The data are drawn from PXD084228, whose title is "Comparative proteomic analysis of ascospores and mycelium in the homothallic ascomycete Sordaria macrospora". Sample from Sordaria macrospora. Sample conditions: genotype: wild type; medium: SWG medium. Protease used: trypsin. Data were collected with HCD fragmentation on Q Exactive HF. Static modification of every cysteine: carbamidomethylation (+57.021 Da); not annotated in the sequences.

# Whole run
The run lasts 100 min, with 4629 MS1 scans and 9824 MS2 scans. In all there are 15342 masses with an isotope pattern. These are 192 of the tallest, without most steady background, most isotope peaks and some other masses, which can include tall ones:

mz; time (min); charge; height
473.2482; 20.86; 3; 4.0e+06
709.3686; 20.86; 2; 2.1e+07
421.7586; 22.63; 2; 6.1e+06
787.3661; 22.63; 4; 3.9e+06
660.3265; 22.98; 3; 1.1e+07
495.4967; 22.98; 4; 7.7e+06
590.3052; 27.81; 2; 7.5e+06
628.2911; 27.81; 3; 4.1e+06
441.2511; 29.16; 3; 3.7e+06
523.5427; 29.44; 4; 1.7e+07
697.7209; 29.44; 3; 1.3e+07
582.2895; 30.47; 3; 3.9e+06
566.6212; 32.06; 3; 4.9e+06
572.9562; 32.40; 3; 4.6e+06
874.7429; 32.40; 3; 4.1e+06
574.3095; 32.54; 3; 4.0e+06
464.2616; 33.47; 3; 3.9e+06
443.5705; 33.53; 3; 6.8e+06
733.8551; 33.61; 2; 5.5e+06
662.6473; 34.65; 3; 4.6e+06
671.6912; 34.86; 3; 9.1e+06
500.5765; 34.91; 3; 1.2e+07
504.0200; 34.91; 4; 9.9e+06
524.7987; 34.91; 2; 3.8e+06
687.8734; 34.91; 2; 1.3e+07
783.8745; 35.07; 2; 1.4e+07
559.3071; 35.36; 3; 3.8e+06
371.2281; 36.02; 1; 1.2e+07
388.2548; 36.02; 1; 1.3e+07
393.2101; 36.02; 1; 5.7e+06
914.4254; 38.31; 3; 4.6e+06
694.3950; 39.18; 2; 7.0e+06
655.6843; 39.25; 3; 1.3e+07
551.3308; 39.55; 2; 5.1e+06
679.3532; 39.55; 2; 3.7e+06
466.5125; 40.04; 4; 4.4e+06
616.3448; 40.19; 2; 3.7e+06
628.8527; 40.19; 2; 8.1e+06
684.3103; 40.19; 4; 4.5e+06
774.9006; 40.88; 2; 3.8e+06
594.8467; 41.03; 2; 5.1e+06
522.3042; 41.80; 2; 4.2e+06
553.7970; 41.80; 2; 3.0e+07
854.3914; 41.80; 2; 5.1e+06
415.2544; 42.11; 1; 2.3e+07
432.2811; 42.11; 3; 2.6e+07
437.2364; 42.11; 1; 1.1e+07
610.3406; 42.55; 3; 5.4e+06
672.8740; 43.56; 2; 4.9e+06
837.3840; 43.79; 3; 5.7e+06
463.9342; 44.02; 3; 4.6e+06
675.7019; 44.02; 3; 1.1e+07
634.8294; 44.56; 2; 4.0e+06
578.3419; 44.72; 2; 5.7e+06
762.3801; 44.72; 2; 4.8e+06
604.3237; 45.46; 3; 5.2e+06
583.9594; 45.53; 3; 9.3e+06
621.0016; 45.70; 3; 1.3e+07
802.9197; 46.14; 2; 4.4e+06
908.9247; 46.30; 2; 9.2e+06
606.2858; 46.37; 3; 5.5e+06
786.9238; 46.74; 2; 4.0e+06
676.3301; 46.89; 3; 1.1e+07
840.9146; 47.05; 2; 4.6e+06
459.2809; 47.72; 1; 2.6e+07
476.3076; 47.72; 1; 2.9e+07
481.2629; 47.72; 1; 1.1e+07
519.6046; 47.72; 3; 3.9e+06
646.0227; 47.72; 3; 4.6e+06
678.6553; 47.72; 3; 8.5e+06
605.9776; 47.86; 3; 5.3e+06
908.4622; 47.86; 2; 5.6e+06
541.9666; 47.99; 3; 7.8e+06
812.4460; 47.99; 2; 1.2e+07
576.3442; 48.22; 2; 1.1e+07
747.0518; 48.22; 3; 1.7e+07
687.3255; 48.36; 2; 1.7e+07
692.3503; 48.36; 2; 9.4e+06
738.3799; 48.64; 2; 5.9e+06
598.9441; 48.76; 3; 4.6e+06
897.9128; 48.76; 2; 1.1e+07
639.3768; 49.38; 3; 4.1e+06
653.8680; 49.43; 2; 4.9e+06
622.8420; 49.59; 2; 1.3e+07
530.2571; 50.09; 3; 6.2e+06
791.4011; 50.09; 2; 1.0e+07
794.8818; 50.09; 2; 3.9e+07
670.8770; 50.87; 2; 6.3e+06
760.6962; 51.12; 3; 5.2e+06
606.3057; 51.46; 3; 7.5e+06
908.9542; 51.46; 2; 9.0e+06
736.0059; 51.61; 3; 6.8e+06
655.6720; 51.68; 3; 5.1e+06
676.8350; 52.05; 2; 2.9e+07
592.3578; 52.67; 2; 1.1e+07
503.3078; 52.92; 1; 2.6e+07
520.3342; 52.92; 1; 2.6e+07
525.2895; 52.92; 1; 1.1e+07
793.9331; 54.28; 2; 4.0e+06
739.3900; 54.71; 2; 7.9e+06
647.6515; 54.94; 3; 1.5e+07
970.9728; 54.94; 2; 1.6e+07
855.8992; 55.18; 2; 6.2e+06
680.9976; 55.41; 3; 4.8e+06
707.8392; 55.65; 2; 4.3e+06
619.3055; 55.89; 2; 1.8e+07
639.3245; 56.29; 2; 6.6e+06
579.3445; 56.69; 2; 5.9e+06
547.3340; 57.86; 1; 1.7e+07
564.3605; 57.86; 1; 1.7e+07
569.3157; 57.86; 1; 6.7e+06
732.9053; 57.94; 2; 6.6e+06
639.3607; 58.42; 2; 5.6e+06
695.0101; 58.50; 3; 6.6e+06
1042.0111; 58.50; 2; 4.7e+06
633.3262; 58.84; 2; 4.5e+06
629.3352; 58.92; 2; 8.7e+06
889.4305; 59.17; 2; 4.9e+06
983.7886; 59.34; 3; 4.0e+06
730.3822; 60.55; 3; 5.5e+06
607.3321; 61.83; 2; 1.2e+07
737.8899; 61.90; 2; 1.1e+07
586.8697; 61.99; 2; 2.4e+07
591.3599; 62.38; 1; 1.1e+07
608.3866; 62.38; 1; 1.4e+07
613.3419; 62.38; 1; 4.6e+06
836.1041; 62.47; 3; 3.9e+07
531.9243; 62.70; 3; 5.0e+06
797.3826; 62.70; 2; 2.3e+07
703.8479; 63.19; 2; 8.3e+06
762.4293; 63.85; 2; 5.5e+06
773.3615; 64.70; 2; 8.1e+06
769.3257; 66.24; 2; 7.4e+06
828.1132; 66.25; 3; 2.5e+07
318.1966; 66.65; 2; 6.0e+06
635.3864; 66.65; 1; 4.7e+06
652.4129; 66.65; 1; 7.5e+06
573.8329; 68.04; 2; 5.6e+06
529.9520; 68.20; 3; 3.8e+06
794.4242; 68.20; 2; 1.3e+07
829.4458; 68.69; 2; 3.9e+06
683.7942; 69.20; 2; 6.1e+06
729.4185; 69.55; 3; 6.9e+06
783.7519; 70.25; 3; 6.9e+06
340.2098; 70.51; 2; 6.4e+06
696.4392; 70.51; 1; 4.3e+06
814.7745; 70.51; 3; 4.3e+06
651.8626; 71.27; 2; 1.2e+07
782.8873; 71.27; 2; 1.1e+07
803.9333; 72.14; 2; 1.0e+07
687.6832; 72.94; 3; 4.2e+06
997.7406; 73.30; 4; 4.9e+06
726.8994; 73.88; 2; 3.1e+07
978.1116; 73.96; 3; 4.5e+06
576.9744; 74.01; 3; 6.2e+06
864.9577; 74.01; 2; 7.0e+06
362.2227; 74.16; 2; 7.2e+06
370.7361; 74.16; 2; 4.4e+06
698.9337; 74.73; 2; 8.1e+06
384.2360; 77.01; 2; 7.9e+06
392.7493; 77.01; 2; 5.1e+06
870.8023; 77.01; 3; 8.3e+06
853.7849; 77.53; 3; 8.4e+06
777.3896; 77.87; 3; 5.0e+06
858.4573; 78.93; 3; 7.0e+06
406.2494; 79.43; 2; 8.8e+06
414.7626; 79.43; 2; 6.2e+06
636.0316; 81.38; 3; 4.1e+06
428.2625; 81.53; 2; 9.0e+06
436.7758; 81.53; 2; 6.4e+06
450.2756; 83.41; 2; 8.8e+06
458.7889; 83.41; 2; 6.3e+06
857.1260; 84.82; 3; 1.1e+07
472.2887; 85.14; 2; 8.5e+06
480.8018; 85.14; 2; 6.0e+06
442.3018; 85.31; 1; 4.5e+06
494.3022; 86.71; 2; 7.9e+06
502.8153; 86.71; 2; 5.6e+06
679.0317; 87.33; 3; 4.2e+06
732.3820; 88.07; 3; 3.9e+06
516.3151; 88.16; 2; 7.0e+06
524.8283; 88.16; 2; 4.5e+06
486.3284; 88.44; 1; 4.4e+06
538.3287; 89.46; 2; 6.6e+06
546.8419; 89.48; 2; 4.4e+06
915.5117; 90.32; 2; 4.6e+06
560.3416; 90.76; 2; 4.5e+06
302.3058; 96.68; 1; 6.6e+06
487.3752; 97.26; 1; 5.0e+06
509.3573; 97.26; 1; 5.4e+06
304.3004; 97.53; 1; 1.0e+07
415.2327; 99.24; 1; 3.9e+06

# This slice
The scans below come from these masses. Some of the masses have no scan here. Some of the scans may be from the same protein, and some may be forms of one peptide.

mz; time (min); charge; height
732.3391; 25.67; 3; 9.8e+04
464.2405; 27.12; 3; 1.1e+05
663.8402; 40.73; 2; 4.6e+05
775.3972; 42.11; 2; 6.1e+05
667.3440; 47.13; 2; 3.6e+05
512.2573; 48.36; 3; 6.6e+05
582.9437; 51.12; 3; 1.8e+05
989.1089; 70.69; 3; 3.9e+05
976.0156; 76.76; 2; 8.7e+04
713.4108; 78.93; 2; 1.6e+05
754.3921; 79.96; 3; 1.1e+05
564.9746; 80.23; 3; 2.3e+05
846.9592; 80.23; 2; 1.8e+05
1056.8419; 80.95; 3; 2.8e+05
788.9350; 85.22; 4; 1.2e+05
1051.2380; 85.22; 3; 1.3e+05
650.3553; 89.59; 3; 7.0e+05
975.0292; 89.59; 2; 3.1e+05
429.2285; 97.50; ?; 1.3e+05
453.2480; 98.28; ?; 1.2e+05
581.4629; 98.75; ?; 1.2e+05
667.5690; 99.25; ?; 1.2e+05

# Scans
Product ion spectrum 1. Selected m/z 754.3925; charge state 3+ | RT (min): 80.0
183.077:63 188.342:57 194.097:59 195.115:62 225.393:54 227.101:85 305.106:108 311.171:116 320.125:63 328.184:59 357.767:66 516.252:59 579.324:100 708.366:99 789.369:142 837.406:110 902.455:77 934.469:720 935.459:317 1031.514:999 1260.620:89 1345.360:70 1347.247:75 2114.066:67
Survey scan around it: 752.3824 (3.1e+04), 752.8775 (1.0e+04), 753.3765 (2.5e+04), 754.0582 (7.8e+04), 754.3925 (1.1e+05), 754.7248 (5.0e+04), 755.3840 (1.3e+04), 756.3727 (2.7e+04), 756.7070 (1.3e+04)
Proposed sequence: EAGVN(deam)GFIIVDLPPEEAVSFR as its M+1 isotope
P(correct): 90%
Peak assignments: 1031.51 y9, 934.47 y8, 789.37 b8, 837.41 y7, 579.32 y5, 708.37 y6, 227.10 internal PE, 902.46 b9, 2114.07 y20-NH3, 183.08 b2-H2O, 320.13 internal N(deam)GF, 516.25 y9++, 328.18 internal IVD

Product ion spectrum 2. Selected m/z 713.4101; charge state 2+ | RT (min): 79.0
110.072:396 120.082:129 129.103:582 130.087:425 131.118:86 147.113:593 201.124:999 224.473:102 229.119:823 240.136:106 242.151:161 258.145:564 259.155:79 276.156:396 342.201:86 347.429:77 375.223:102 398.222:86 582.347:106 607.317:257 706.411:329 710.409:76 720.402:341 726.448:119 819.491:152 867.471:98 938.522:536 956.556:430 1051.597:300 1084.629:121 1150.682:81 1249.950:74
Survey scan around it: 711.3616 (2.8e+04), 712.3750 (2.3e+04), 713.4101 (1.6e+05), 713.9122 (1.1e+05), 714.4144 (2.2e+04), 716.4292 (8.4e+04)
Proposed sequence: DLLQHLFALVEK
P(correct): 99%
Peak assignments: 201.12 a2, 229.12 b2, 147.11 y1, 129.10 y1-H2O, 258.15 y2-H2O, 938.52 b8, 956.56 y8, 130.09 y1-NH3, 110.07 imm(H), 276.16 y2, 720.40 b6, 706.41 y6, 1051.60 b9, 607.32 b5, 242.15 internal LQ, 819.49 y7, 120.08 imm(F), 1084.63 y9, 375.22 y3, 867.47 b7, 342.20 b3, 1150.68 b10

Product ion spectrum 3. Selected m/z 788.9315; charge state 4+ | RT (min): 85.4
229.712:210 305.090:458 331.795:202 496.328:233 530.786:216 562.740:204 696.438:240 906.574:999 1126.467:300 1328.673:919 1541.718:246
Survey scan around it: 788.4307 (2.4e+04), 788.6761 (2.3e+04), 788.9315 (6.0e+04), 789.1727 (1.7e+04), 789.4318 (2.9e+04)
Proposed sequence: IFFDLSCQDLPPIIETNLQPITVVLHK as its M+2 isotope
P(correct): 50%
Peak assignments: 906.57 y8, 1126.47 b9, 696.44 y6, 496.33 y4

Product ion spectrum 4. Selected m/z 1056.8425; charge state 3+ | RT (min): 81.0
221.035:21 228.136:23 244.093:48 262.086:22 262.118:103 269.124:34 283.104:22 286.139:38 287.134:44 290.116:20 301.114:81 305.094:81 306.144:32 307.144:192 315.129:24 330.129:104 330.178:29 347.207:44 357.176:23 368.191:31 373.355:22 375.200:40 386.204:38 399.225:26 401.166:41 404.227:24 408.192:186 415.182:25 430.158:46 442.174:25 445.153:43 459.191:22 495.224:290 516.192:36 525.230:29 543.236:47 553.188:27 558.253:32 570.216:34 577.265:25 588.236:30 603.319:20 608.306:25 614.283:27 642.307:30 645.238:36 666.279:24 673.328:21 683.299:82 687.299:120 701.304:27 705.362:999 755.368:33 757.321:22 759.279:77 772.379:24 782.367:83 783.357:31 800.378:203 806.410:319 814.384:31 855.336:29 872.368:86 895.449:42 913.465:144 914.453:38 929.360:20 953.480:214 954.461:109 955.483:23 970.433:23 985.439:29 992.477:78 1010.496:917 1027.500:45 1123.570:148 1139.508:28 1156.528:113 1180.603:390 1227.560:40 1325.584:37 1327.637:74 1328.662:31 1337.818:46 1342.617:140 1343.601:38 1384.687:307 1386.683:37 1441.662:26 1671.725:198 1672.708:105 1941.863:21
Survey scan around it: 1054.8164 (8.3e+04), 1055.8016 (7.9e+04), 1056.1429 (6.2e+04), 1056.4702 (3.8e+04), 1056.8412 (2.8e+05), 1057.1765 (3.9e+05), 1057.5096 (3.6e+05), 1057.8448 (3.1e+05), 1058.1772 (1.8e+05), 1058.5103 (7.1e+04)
Proposed sequence: VSAGAGDEILNEADVDDIGFGIGFTPLSTCK
P(correct): 99%
Peak assignments: 705.36 y6, 1010.50 y9, 1180.60 y11, 806.41 y7, 1384.69 y13, 495.22 y4, 953.48 y8, 800.38 b9, 1671.73 b17, 307.14 y2, 408.19 y3, 1123.57 y10, 913.47 b10, 1342.62 b14, 687.30 b8, 330.13 internal DVD, 262.12 internal GFG, 782.37 b9-H2O, 301.11 internal GAGD, 992.48 y9-H2O, 244.09 internal NE, 430.16 internal NEAD, 1027.50 b11, 287.13 internal SAGA, 895.45 b10-H2O, 401.17 internal ADVD, 375.20 internal IGFG, 386.20 b5, 286.14 internal ADV, 1325.58 b14-NH3, 306.14 internal GFT, 558.25 b7, 368.19 b5-H2O, 1139.51 b12-NH3, 1441.66 b15, 399.23 internal TPLS, 608.31 y5, 415.18 internal GDEI, 315.13 internal NEA, 772.38 a9, 357.18 internal LNE, 228.14 internal LN, 262.09 internal TC, 290.12 y2-NH3

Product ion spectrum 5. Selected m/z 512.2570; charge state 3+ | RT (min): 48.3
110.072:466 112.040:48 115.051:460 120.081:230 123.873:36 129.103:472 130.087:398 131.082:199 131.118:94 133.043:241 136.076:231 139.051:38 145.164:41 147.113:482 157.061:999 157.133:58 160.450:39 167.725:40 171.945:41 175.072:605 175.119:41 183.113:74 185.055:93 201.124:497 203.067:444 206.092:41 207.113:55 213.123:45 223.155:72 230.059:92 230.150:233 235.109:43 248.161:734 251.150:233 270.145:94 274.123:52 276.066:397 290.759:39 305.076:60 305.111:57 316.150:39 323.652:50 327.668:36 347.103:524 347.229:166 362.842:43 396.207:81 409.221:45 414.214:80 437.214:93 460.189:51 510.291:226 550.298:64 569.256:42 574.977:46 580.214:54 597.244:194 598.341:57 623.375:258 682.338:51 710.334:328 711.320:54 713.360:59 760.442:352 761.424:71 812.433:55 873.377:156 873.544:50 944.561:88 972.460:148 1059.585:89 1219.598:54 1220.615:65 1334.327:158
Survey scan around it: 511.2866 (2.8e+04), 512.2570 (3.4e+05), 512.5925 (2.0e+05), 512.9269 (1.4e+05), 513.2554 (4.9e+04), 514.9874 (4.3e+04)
Proposed sequence: SDICDALHLYVTK
P(correct): 99%
Peak assignments: 248.16 y2, 175.07 a2, 347.10 internal CDA, 147.11 y1, 129.10 y1-H2O, 110.07 imm(H), 203.07 b2, 130.09 y1-NH3, 760.44 y6, 623.38 y5, 133.04 imm(C(cam)), 230.15 y2-H2O, 136.08 imm(Y), 510.29 y4, 347.23 y3, 185.06 b2-H2O, 437.21 internal DALH, 1059.59 y9, 944.56 y8, 414.21 internal HLY, 1219.60 y10, 460.19 internal ICDA, 316.15 b3

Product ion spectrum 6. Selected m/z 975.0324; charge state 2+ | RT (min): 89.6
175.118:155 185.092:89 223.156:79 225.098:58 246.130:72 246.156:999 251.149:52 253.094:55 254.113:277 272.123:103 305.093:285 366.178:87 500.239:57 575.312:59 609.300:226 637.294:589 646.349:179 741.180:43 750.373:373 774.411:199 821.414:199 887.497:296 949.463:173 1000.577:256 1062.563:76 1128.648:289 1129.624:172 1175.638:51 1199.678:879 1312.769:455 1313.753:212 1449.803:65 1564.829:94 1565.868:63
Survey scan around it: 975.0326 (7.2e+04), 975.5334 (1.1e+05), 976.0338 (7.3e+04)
Proposed sequence: (ac)-AASLDHLAQLLQATLDAR
P(correct): 99%
Peak assignments: 246.16 y2, 1199.68 y11, 637.29 b6, 1312.77 y12, 750.37 b7, 887.50 y8, 1128.65 y10, 254.11 b3-H2O, 1000.58 y9, 609.30 a6, 774.41 y7, 821.41 b8, 646.35 y6, 949.46 b9, 175.12 y1, 272.12 b3, 1564.83 y14, 185.09 b2, 366.18 internal LDH, 223.16 internal HL-CO, 1062.56 b10, 1449.80 y13, 575.31 y5, 225.10 internal DH-CO, 500.24 b5, 253.09 internal DH, 251.15 internal HL, 1175.64 b11

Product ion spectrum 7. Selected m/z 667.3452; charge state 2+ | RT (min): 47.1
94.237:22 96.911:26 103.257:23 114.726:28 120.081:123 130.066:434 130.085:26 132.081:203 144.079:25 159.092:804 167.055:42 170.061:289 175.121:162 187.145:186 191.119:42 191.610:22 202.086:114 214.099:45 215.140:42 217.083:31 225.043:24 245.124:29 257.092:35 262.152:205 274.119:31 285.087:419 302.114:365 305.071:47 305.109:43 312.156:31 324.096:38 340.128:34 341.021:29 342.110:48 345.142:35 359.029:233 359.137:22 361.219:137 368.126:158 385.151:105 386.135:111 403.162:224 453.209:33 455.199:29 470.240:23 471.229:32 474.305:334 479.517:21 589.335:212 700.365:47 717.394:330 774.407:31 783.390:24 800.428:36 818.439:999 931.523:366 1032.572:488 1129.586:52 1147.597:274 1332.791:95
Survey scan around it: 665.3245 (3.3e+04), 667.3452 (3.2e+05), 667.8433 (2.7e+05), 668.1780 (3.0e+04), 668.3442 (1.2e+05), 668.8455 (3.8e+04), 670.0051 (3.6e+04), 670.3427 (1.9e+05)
Proposed sequence: WDTLTQDLVSR
P(correct): 99%
Peak assignments: 818.44 y7, 159.09 imm(W), 1032.57 y9, 931.52 y8, 302.11 b2, 474.31 y4, 717.39 y6, 1147.60 y10, 403.16 b3, 589.34 y5, 262.15 y2, 187.15 internal TL-CO, 175.12 y1, 361.22 y3, 385.15 b3-H2O, 1129.59 y10-H2O, 700.37 y6-NH3, 215.14 internal TL, 800.43 y7-H2O, 345.14 internal TQD, 217.08 internal DT, 274.12 a2, 245.12 y2-NH3

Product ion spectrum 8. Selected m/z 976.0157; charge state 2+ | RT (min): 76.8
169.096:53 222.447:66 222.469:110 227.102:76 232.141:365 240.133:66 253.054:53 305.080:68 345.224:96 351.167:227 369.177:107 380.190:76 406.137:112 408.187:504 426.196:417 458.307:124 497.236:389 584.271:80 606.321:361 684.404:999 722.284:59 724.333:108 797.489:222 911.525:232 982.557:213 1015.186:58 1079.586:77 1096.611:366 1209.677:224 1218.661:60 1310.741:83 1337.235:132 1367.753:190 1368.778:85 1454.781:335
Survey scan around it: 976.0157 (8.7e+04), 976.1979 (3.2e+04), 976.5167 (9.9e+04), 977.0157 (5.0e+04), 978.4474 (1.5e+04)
Proposed sequence: (pyro)-QGVTGASGTLNANLPELLGR
P(correct): 99%
Peak assignments: 684.40 y6, 408.19 b5-H2O, 426.20 b5, 497.24 b6, 1096.61 y10, 232.14 y2, 1454.78 y14, 911.53 y8, 351.17 b4-H2O, 1209.68 y11, 797.49 y7, 982.56 y9, 1367.75 y13, 458.31 y4, 724.33 b9-H2O, 369.18 b4, 345.22 y3, 1310.74 y12, 584.27 b7, 1079.59 y10-NH3, 227.10 internal PE, 240.13 a3

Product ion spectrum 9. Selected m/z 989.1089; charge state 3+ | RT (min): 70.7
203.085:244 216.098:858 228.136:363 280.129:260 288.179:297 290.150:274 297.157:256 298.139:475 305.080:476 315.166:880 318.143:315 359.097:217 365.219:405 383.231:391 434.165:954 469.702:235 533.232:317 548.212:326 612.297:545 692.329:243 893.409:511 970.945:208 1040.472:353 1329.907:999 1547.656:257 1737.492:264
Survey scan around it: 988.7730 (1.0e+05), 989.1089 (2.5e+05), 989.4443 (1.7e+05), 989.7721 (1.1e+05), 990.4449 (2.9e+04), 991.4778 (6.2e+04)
Proposed sequence: unknown

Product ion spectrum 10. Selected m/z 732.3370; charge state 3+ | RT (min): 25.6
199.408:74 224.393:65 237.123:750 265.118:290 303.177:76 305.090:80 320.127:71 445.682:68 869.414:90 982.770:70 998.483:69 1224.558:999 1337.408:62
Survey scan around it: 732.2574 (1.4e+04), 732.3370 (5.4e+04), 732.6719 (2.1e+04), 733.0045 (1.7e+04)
Proposed sequence: TYAGAASSYVPEEDSNQHIR
P(correct): 60%
Peak assignments: 1224.56 y10, 237.12 a2, 265.12 b2, 869.41 y7, 998.48 y8

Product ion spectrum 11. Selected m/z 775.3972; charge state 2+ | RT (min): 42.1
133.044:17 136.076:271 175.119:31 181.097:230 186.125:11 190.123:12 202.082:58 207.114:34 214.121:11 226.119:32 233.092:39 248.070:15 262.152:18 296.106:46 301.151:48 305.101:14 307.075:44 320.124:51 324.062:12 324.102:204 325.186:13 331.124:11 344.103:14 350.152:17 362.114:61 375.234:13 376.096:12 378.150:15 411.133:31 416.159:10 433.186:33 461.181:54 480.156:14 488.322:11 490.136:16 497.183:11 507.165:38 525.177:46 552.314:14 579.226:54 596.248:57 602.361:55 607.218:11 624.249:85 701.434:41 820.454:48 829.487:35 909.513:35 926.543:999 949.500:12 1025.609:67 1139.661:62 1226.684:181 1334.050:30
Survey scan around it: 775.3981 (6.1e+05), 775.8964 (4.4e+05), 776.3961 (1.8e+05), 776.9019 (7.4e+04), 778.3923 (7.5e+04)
Proposed sequence: YCSNVPQVNLLSR
P(correct): 99%
Peak assignments: 926.54 y8, 136.08 imm(Y), 324.10 b2, 1226.68 y11, 624.25 b5, 1025.61 y9, 1139.66 y10, 362.11 internal CSN, 202.08 internal SN, 596.25 a5, 602.36 y5, 461.18 internal CSNV, 301.15 internal SNV, 296.11 a2, 525.18 b4, 701.43 y6, 507.17 b4-H2O, 829.49 y7, 909.51 y8-NH3, 226.12 internal PQ, 411.13 b3, 175.12 y1, 262.15 y2, 133.04 imm(C(cam)), 248.07 internal CS, 344.10 internal CSN-H2O, 552.31 internal PQVNL, 325.19 internal VPQ, 375.23 y3, 497.18 a4, 214.12 internal NV, 607.22 b5-NH3, 186.13 internal NV-CO, 488.32 y4

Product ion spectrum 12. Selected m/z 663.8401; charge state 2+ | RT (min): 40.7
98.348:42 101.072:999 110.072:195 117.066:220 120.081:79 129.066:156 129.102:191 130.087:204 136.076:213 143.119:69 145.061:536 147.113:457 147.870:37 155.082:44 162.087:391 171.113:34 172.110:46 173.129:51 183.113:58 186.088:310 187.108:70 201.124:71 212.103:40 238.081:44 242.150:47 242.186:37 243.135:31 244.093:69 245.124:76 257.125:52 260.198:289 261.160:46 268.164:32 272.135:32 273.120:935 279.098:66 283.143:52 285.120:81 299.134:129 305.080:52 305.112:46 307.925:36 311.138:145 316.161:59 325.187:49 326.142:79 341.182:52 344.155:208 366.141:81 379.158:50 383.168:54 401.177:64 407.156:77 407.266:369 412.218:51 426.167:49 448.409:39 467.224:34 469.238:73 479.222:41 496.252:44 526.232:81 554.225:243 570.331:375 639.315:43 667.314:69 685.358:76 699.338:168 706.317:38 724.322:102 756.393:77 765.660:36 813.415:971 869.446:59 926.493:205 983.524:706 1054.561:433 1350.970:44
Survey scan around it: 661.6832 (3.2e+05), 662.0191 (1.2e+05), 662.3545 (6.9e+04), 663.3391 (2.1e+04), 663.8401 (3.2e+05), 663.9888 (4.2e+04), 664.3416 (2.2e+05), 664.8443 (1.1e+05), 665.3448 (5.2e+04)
Proposed sequence: SGQAGLGADYFIK
P(correct): 99%
Peak assignments: 101.07 imm(Q), 813.42 y7, 273.12 b3, 983.52 y9, 145.06 b2, 147.11 y1, 1054.56 y10, 570.33 y4, 407.27 y3, 186.09 internal GQ, 260.20 y2, 117.07 a2, 136.08 imm(Y), 344.16 b4, 926.49 y8, 130.09 y1-NH3, 129.10 y1-H2O, 129.07 internal AG, 311.14 internal YF, 120.08 imm(F), 326.14 b4-H2O, 407.16 internal GADY, 756.39 y6, 245.12 a3, 685.36 y5, 143.12 internal GL-CO, 244.09 internal GAD, 279.10 internal DY, 401.18 b5, 316.16 a4, 383.17 b5-H2O, 257.13 internal GQA, 283.14 internal YF-CO, 426.17 internal DYF, 242.15 internal AGL, 261.16 internal FI, 496.25 b6-H2O, 242.19 y2-H2O, 171.11 internal GL

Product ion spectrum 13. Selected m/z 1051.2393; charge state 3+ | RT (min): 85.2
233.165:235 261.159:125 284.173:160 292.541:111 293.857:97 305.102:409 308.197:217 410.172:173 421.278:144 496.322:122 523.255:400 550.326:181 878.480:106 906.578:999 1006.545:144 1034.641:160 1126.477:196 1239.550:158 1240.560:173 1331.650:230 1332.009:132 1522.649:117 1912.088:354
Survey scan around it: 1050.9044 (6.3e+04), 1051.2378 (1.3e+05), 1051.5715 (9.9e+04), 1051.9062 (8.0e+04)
Proposed sequence: IFFDLSCQDLPPIIETNLQPITVVLHK as its M+1 isotope
P(correct): 85%
Peak assignments: 906.58 y8, 523.26 b4, 233.17 a2, 308.20 internal LPP, 1126.48 b9, 550.33 internal PPIIE, 1240.56 b10 isotope, 410.17 internal FFD, 284.17 y2, 1034.64 y9, 1239.55 b10, 421.28 internal LPPI, 261.16 b2, 496.32 y4

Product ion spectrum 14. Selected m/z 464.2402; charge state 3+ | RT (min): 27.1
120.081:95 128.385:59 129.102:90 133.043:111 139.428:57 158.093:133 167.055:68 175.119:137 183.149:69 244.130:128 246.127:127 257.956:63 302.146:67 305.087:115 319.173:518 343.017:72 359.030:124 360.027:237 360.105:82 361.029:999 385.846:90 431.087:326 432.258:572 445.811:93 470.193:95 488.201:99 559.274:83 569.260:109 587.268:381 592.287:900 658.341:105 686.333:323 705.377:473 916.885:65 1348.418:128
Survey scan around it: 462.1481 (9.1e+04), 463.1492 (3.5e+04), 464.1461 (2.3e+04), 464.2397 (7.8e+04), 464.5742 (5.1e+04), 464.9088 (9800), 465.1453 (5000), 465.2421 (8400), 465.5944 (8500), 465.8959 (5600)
Proposed sequence: KDEDVVICLSGR
P(correct): 99%
Peak assignments: 592.29 y5, 432.26 y4, 319.17 y3, 705.38 y6, 587.27 b5, 686.33 b6, 175.12 y1, 158.09 y1-NH3, 244.13 b2, 133.04 imm(C(cam)), 569.26 b5-H2O, 658.34 a6, 488.20 b4, 470.19 b4-H2O, 559.27 a5, 360.11 internal DED, 302.15 y3-NH3

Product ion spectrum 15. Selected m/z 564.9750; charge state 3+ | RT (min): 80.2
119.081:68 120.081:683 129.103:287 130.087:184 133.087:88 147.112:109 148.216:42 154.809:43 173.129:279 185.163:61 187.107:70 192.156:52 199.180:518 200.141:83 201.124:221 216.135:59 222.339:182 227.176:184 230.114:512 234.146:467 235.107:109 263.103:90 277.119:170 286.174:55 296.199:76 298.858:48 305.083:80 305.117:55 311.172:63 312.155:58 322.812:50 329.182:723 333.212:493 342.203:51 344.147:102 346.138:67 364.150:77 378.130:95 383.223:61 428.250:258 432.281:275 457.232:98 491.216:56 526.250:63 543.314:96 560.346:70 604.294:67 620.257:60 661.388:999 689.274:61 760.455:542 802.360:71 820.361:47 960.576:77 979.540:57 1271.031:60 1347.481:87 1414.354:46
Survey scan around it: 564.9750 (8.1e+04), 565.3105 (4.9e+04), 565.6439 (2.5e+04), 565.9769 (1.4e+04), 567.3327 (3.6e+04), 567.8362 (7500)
Proposed sequence: LLDDFESLVTQVVSK
P(correct): 99%
Peak assignments: 661.39 y6, 329.18 internal VTQ, 120.08 imm(F), 760.46 y7, 199.18 a2, 230.11 internal TQ, 333.21 y3, 234.15 y2, 129.10 y1-H2O, 173.13 internal SL-CO, 432.28 y4, 428.25 internal VTQV, 201.12 internal SL, 130.09 y1-NH3, 227.18 b2, 277.12 internal FE, 235.11 internal DF-CO, 147.11 y1, 344.15 internal LDD, 457.23 b4, 543.31 y5-NH3, 378.13 internal DDF, 263.10 internal DF, 960.58 y9, 364.15 internal FES, 802.36 b7-H2O, 187.11 internal VS, 560.35 y5, 346.14 internal FES-H2O, 604.29 b5, 311.17 internal VTQ-H2O, 216.14 y2-H2O, 491.22 internal LDDF, 342.20 b3, 820.36 b7

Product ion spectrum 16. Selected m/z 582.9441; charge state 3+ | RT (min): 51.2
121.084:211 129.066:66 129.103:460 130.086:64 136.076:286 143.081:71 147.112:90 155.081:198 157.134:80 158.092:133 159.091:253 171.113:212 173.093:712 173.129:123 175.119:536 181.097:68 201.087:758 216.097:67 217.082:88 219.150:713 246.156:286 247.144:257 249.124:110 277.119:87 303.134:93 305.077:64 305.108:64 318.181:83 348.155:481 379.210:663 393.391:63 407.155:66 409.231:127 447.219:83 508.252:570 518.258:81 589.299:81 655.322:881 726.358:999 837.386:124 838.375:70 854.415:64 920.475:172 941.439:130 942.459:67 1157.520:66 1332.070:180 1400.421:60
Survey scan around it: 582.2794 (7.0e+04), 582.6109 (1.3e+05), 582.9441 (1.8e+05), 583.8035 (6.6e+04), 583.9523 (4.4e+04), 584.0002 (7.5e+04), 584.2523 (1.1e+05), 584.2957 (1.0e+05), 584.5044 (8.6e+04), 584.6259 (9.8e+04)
Proposed sequence: AEFVAATDSQAFEGFR as its M+1 isotope
P(correct): 99%
Peak assignments: 726.36 y6, 655.32 y5, 201.09 b2, 219.15 internal FV-CO, 173.09 a2, 379.21 y3, 508.25 y4, 175.12 y1, 348.16 b3, 247.14 internal FV, 171.11 internal VA, 158.09 y1-NH3, 941.44 y8, 837.39 y7-NH3, 249.12 internal EF-CO, 217.08 internal TD, 277.12 internal EF, 447.22 b4, 318.18 internal FVA, 589.30 b6, 518.26 b5, 143.08 internal AA, 216.10 internal SQ, 1157.52 y10, 854.42 y7

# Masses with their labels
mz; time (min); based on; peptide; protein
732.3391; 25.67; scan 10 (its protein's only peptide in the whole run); TYAGAASSYVPEEDSNQHIR (uncertain); DNA replication licensing factor MCM5 (A0A8S8ZY94), if the peptide is right (rests on one peptide)
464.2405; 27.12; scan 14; KDEDVVICLSGR; Tryptophan synthase (A0A8S8ZDN7)
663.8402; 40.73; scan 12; SGQAGLGADYFIK; Importin N-terminal domain-containing protein (A0A8S9A044)
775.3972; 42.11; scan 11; YCSNVPQVNLLSR; Importin N-terminal domain-containing protein (A0A8S9A044)
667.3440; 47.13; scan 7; WDTLTQDLVSR; Importin N-terminal domain-containing protein (A0A8S9A044)
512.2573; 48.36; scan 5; SDICDALHLYVTK; Importin N-terminal domain-containing protein (A0A8S9A044)
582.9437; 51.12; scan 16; AEFVAATDSQAFEGFR as its M+1 isotope; Tryptophan synthase (A0A8S8ZDN7)
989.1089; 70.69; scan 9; no label; -
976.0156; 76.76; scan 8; (pyro)-QGVTGASGTLNANLPELLGR; Tryptophan synthase (A0A8S8ZDN7)
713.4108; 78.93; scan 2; DLLQHLFALVEK; Importin N-terminal domain-containing protein (A0A8S9A044)
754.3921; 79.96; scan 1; EAGVN(deam)GFIIVDLPPEEAVSFR as its M+1 isotope; Tryptophan synthase (A0A8S8ZDN7)
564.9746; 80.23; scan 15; LLDDFESLVTQVVSK; Importin N-terminal domain-containing protein (A0A8S9A044)
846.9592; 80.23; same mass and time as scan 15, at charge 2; LLDDFESLVTQVVSK; Importin N-terminal domain-containing protein (A0A8S9A044)
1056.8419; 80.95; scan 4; VSAGAGDEILNEADVDDIGFGIGFTPLSTCK; Importin N-terminal domain-containing protein (A0A8S9A044)
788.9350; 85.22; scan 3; IFFDLSCQDLPPIIETNLQPITVVLHK as its M+2 isotope (uncertain); Importin N-terminal domain-containing protein (A0A8S9A044), if the peptide is right
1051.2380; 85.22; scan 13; IFFDLSCQDLPPIIETNLQPITVVLHK as its M+1 isotope; Importin N-terminal domain-containing protein (A0A8S9A044)
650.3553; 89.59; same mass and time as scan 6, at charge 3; (ac)-AASLDHLAQLLQATLDAR; Importin N-terminal domain-containing protein (A0A8S9A044)
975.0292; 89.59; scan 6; (ac)-AASLDHLAQLLQATLDAR; Importin N-terminal domain-containing protein (A0A8S9A044)
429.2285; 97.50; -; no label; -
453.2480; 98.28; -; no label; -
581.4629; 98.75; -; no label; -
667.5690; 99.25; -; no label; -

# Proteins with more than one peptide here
- Scans 1, 8, 14 and 16: 4 peptides of Tryptophan synthase (SMACR_08139, A0A8S8ZDN7). These scans cover residues 120-140, 180-199, 627-642 and 672-683 of its 708 residues.
- Scans 2, 4, 5, 6, 7, 11, 12, 13 and 15: 9 peptides of Importin N-terminal domain-containing protein (SMACR_04482, A0A8S9A044). These scans cover residues 2-19, 122-132, 213-239, 263-275, 387-401, 541-552, 622-634, 791-803 and 876-906 of its 959 residues. Scan 3 may belong here too.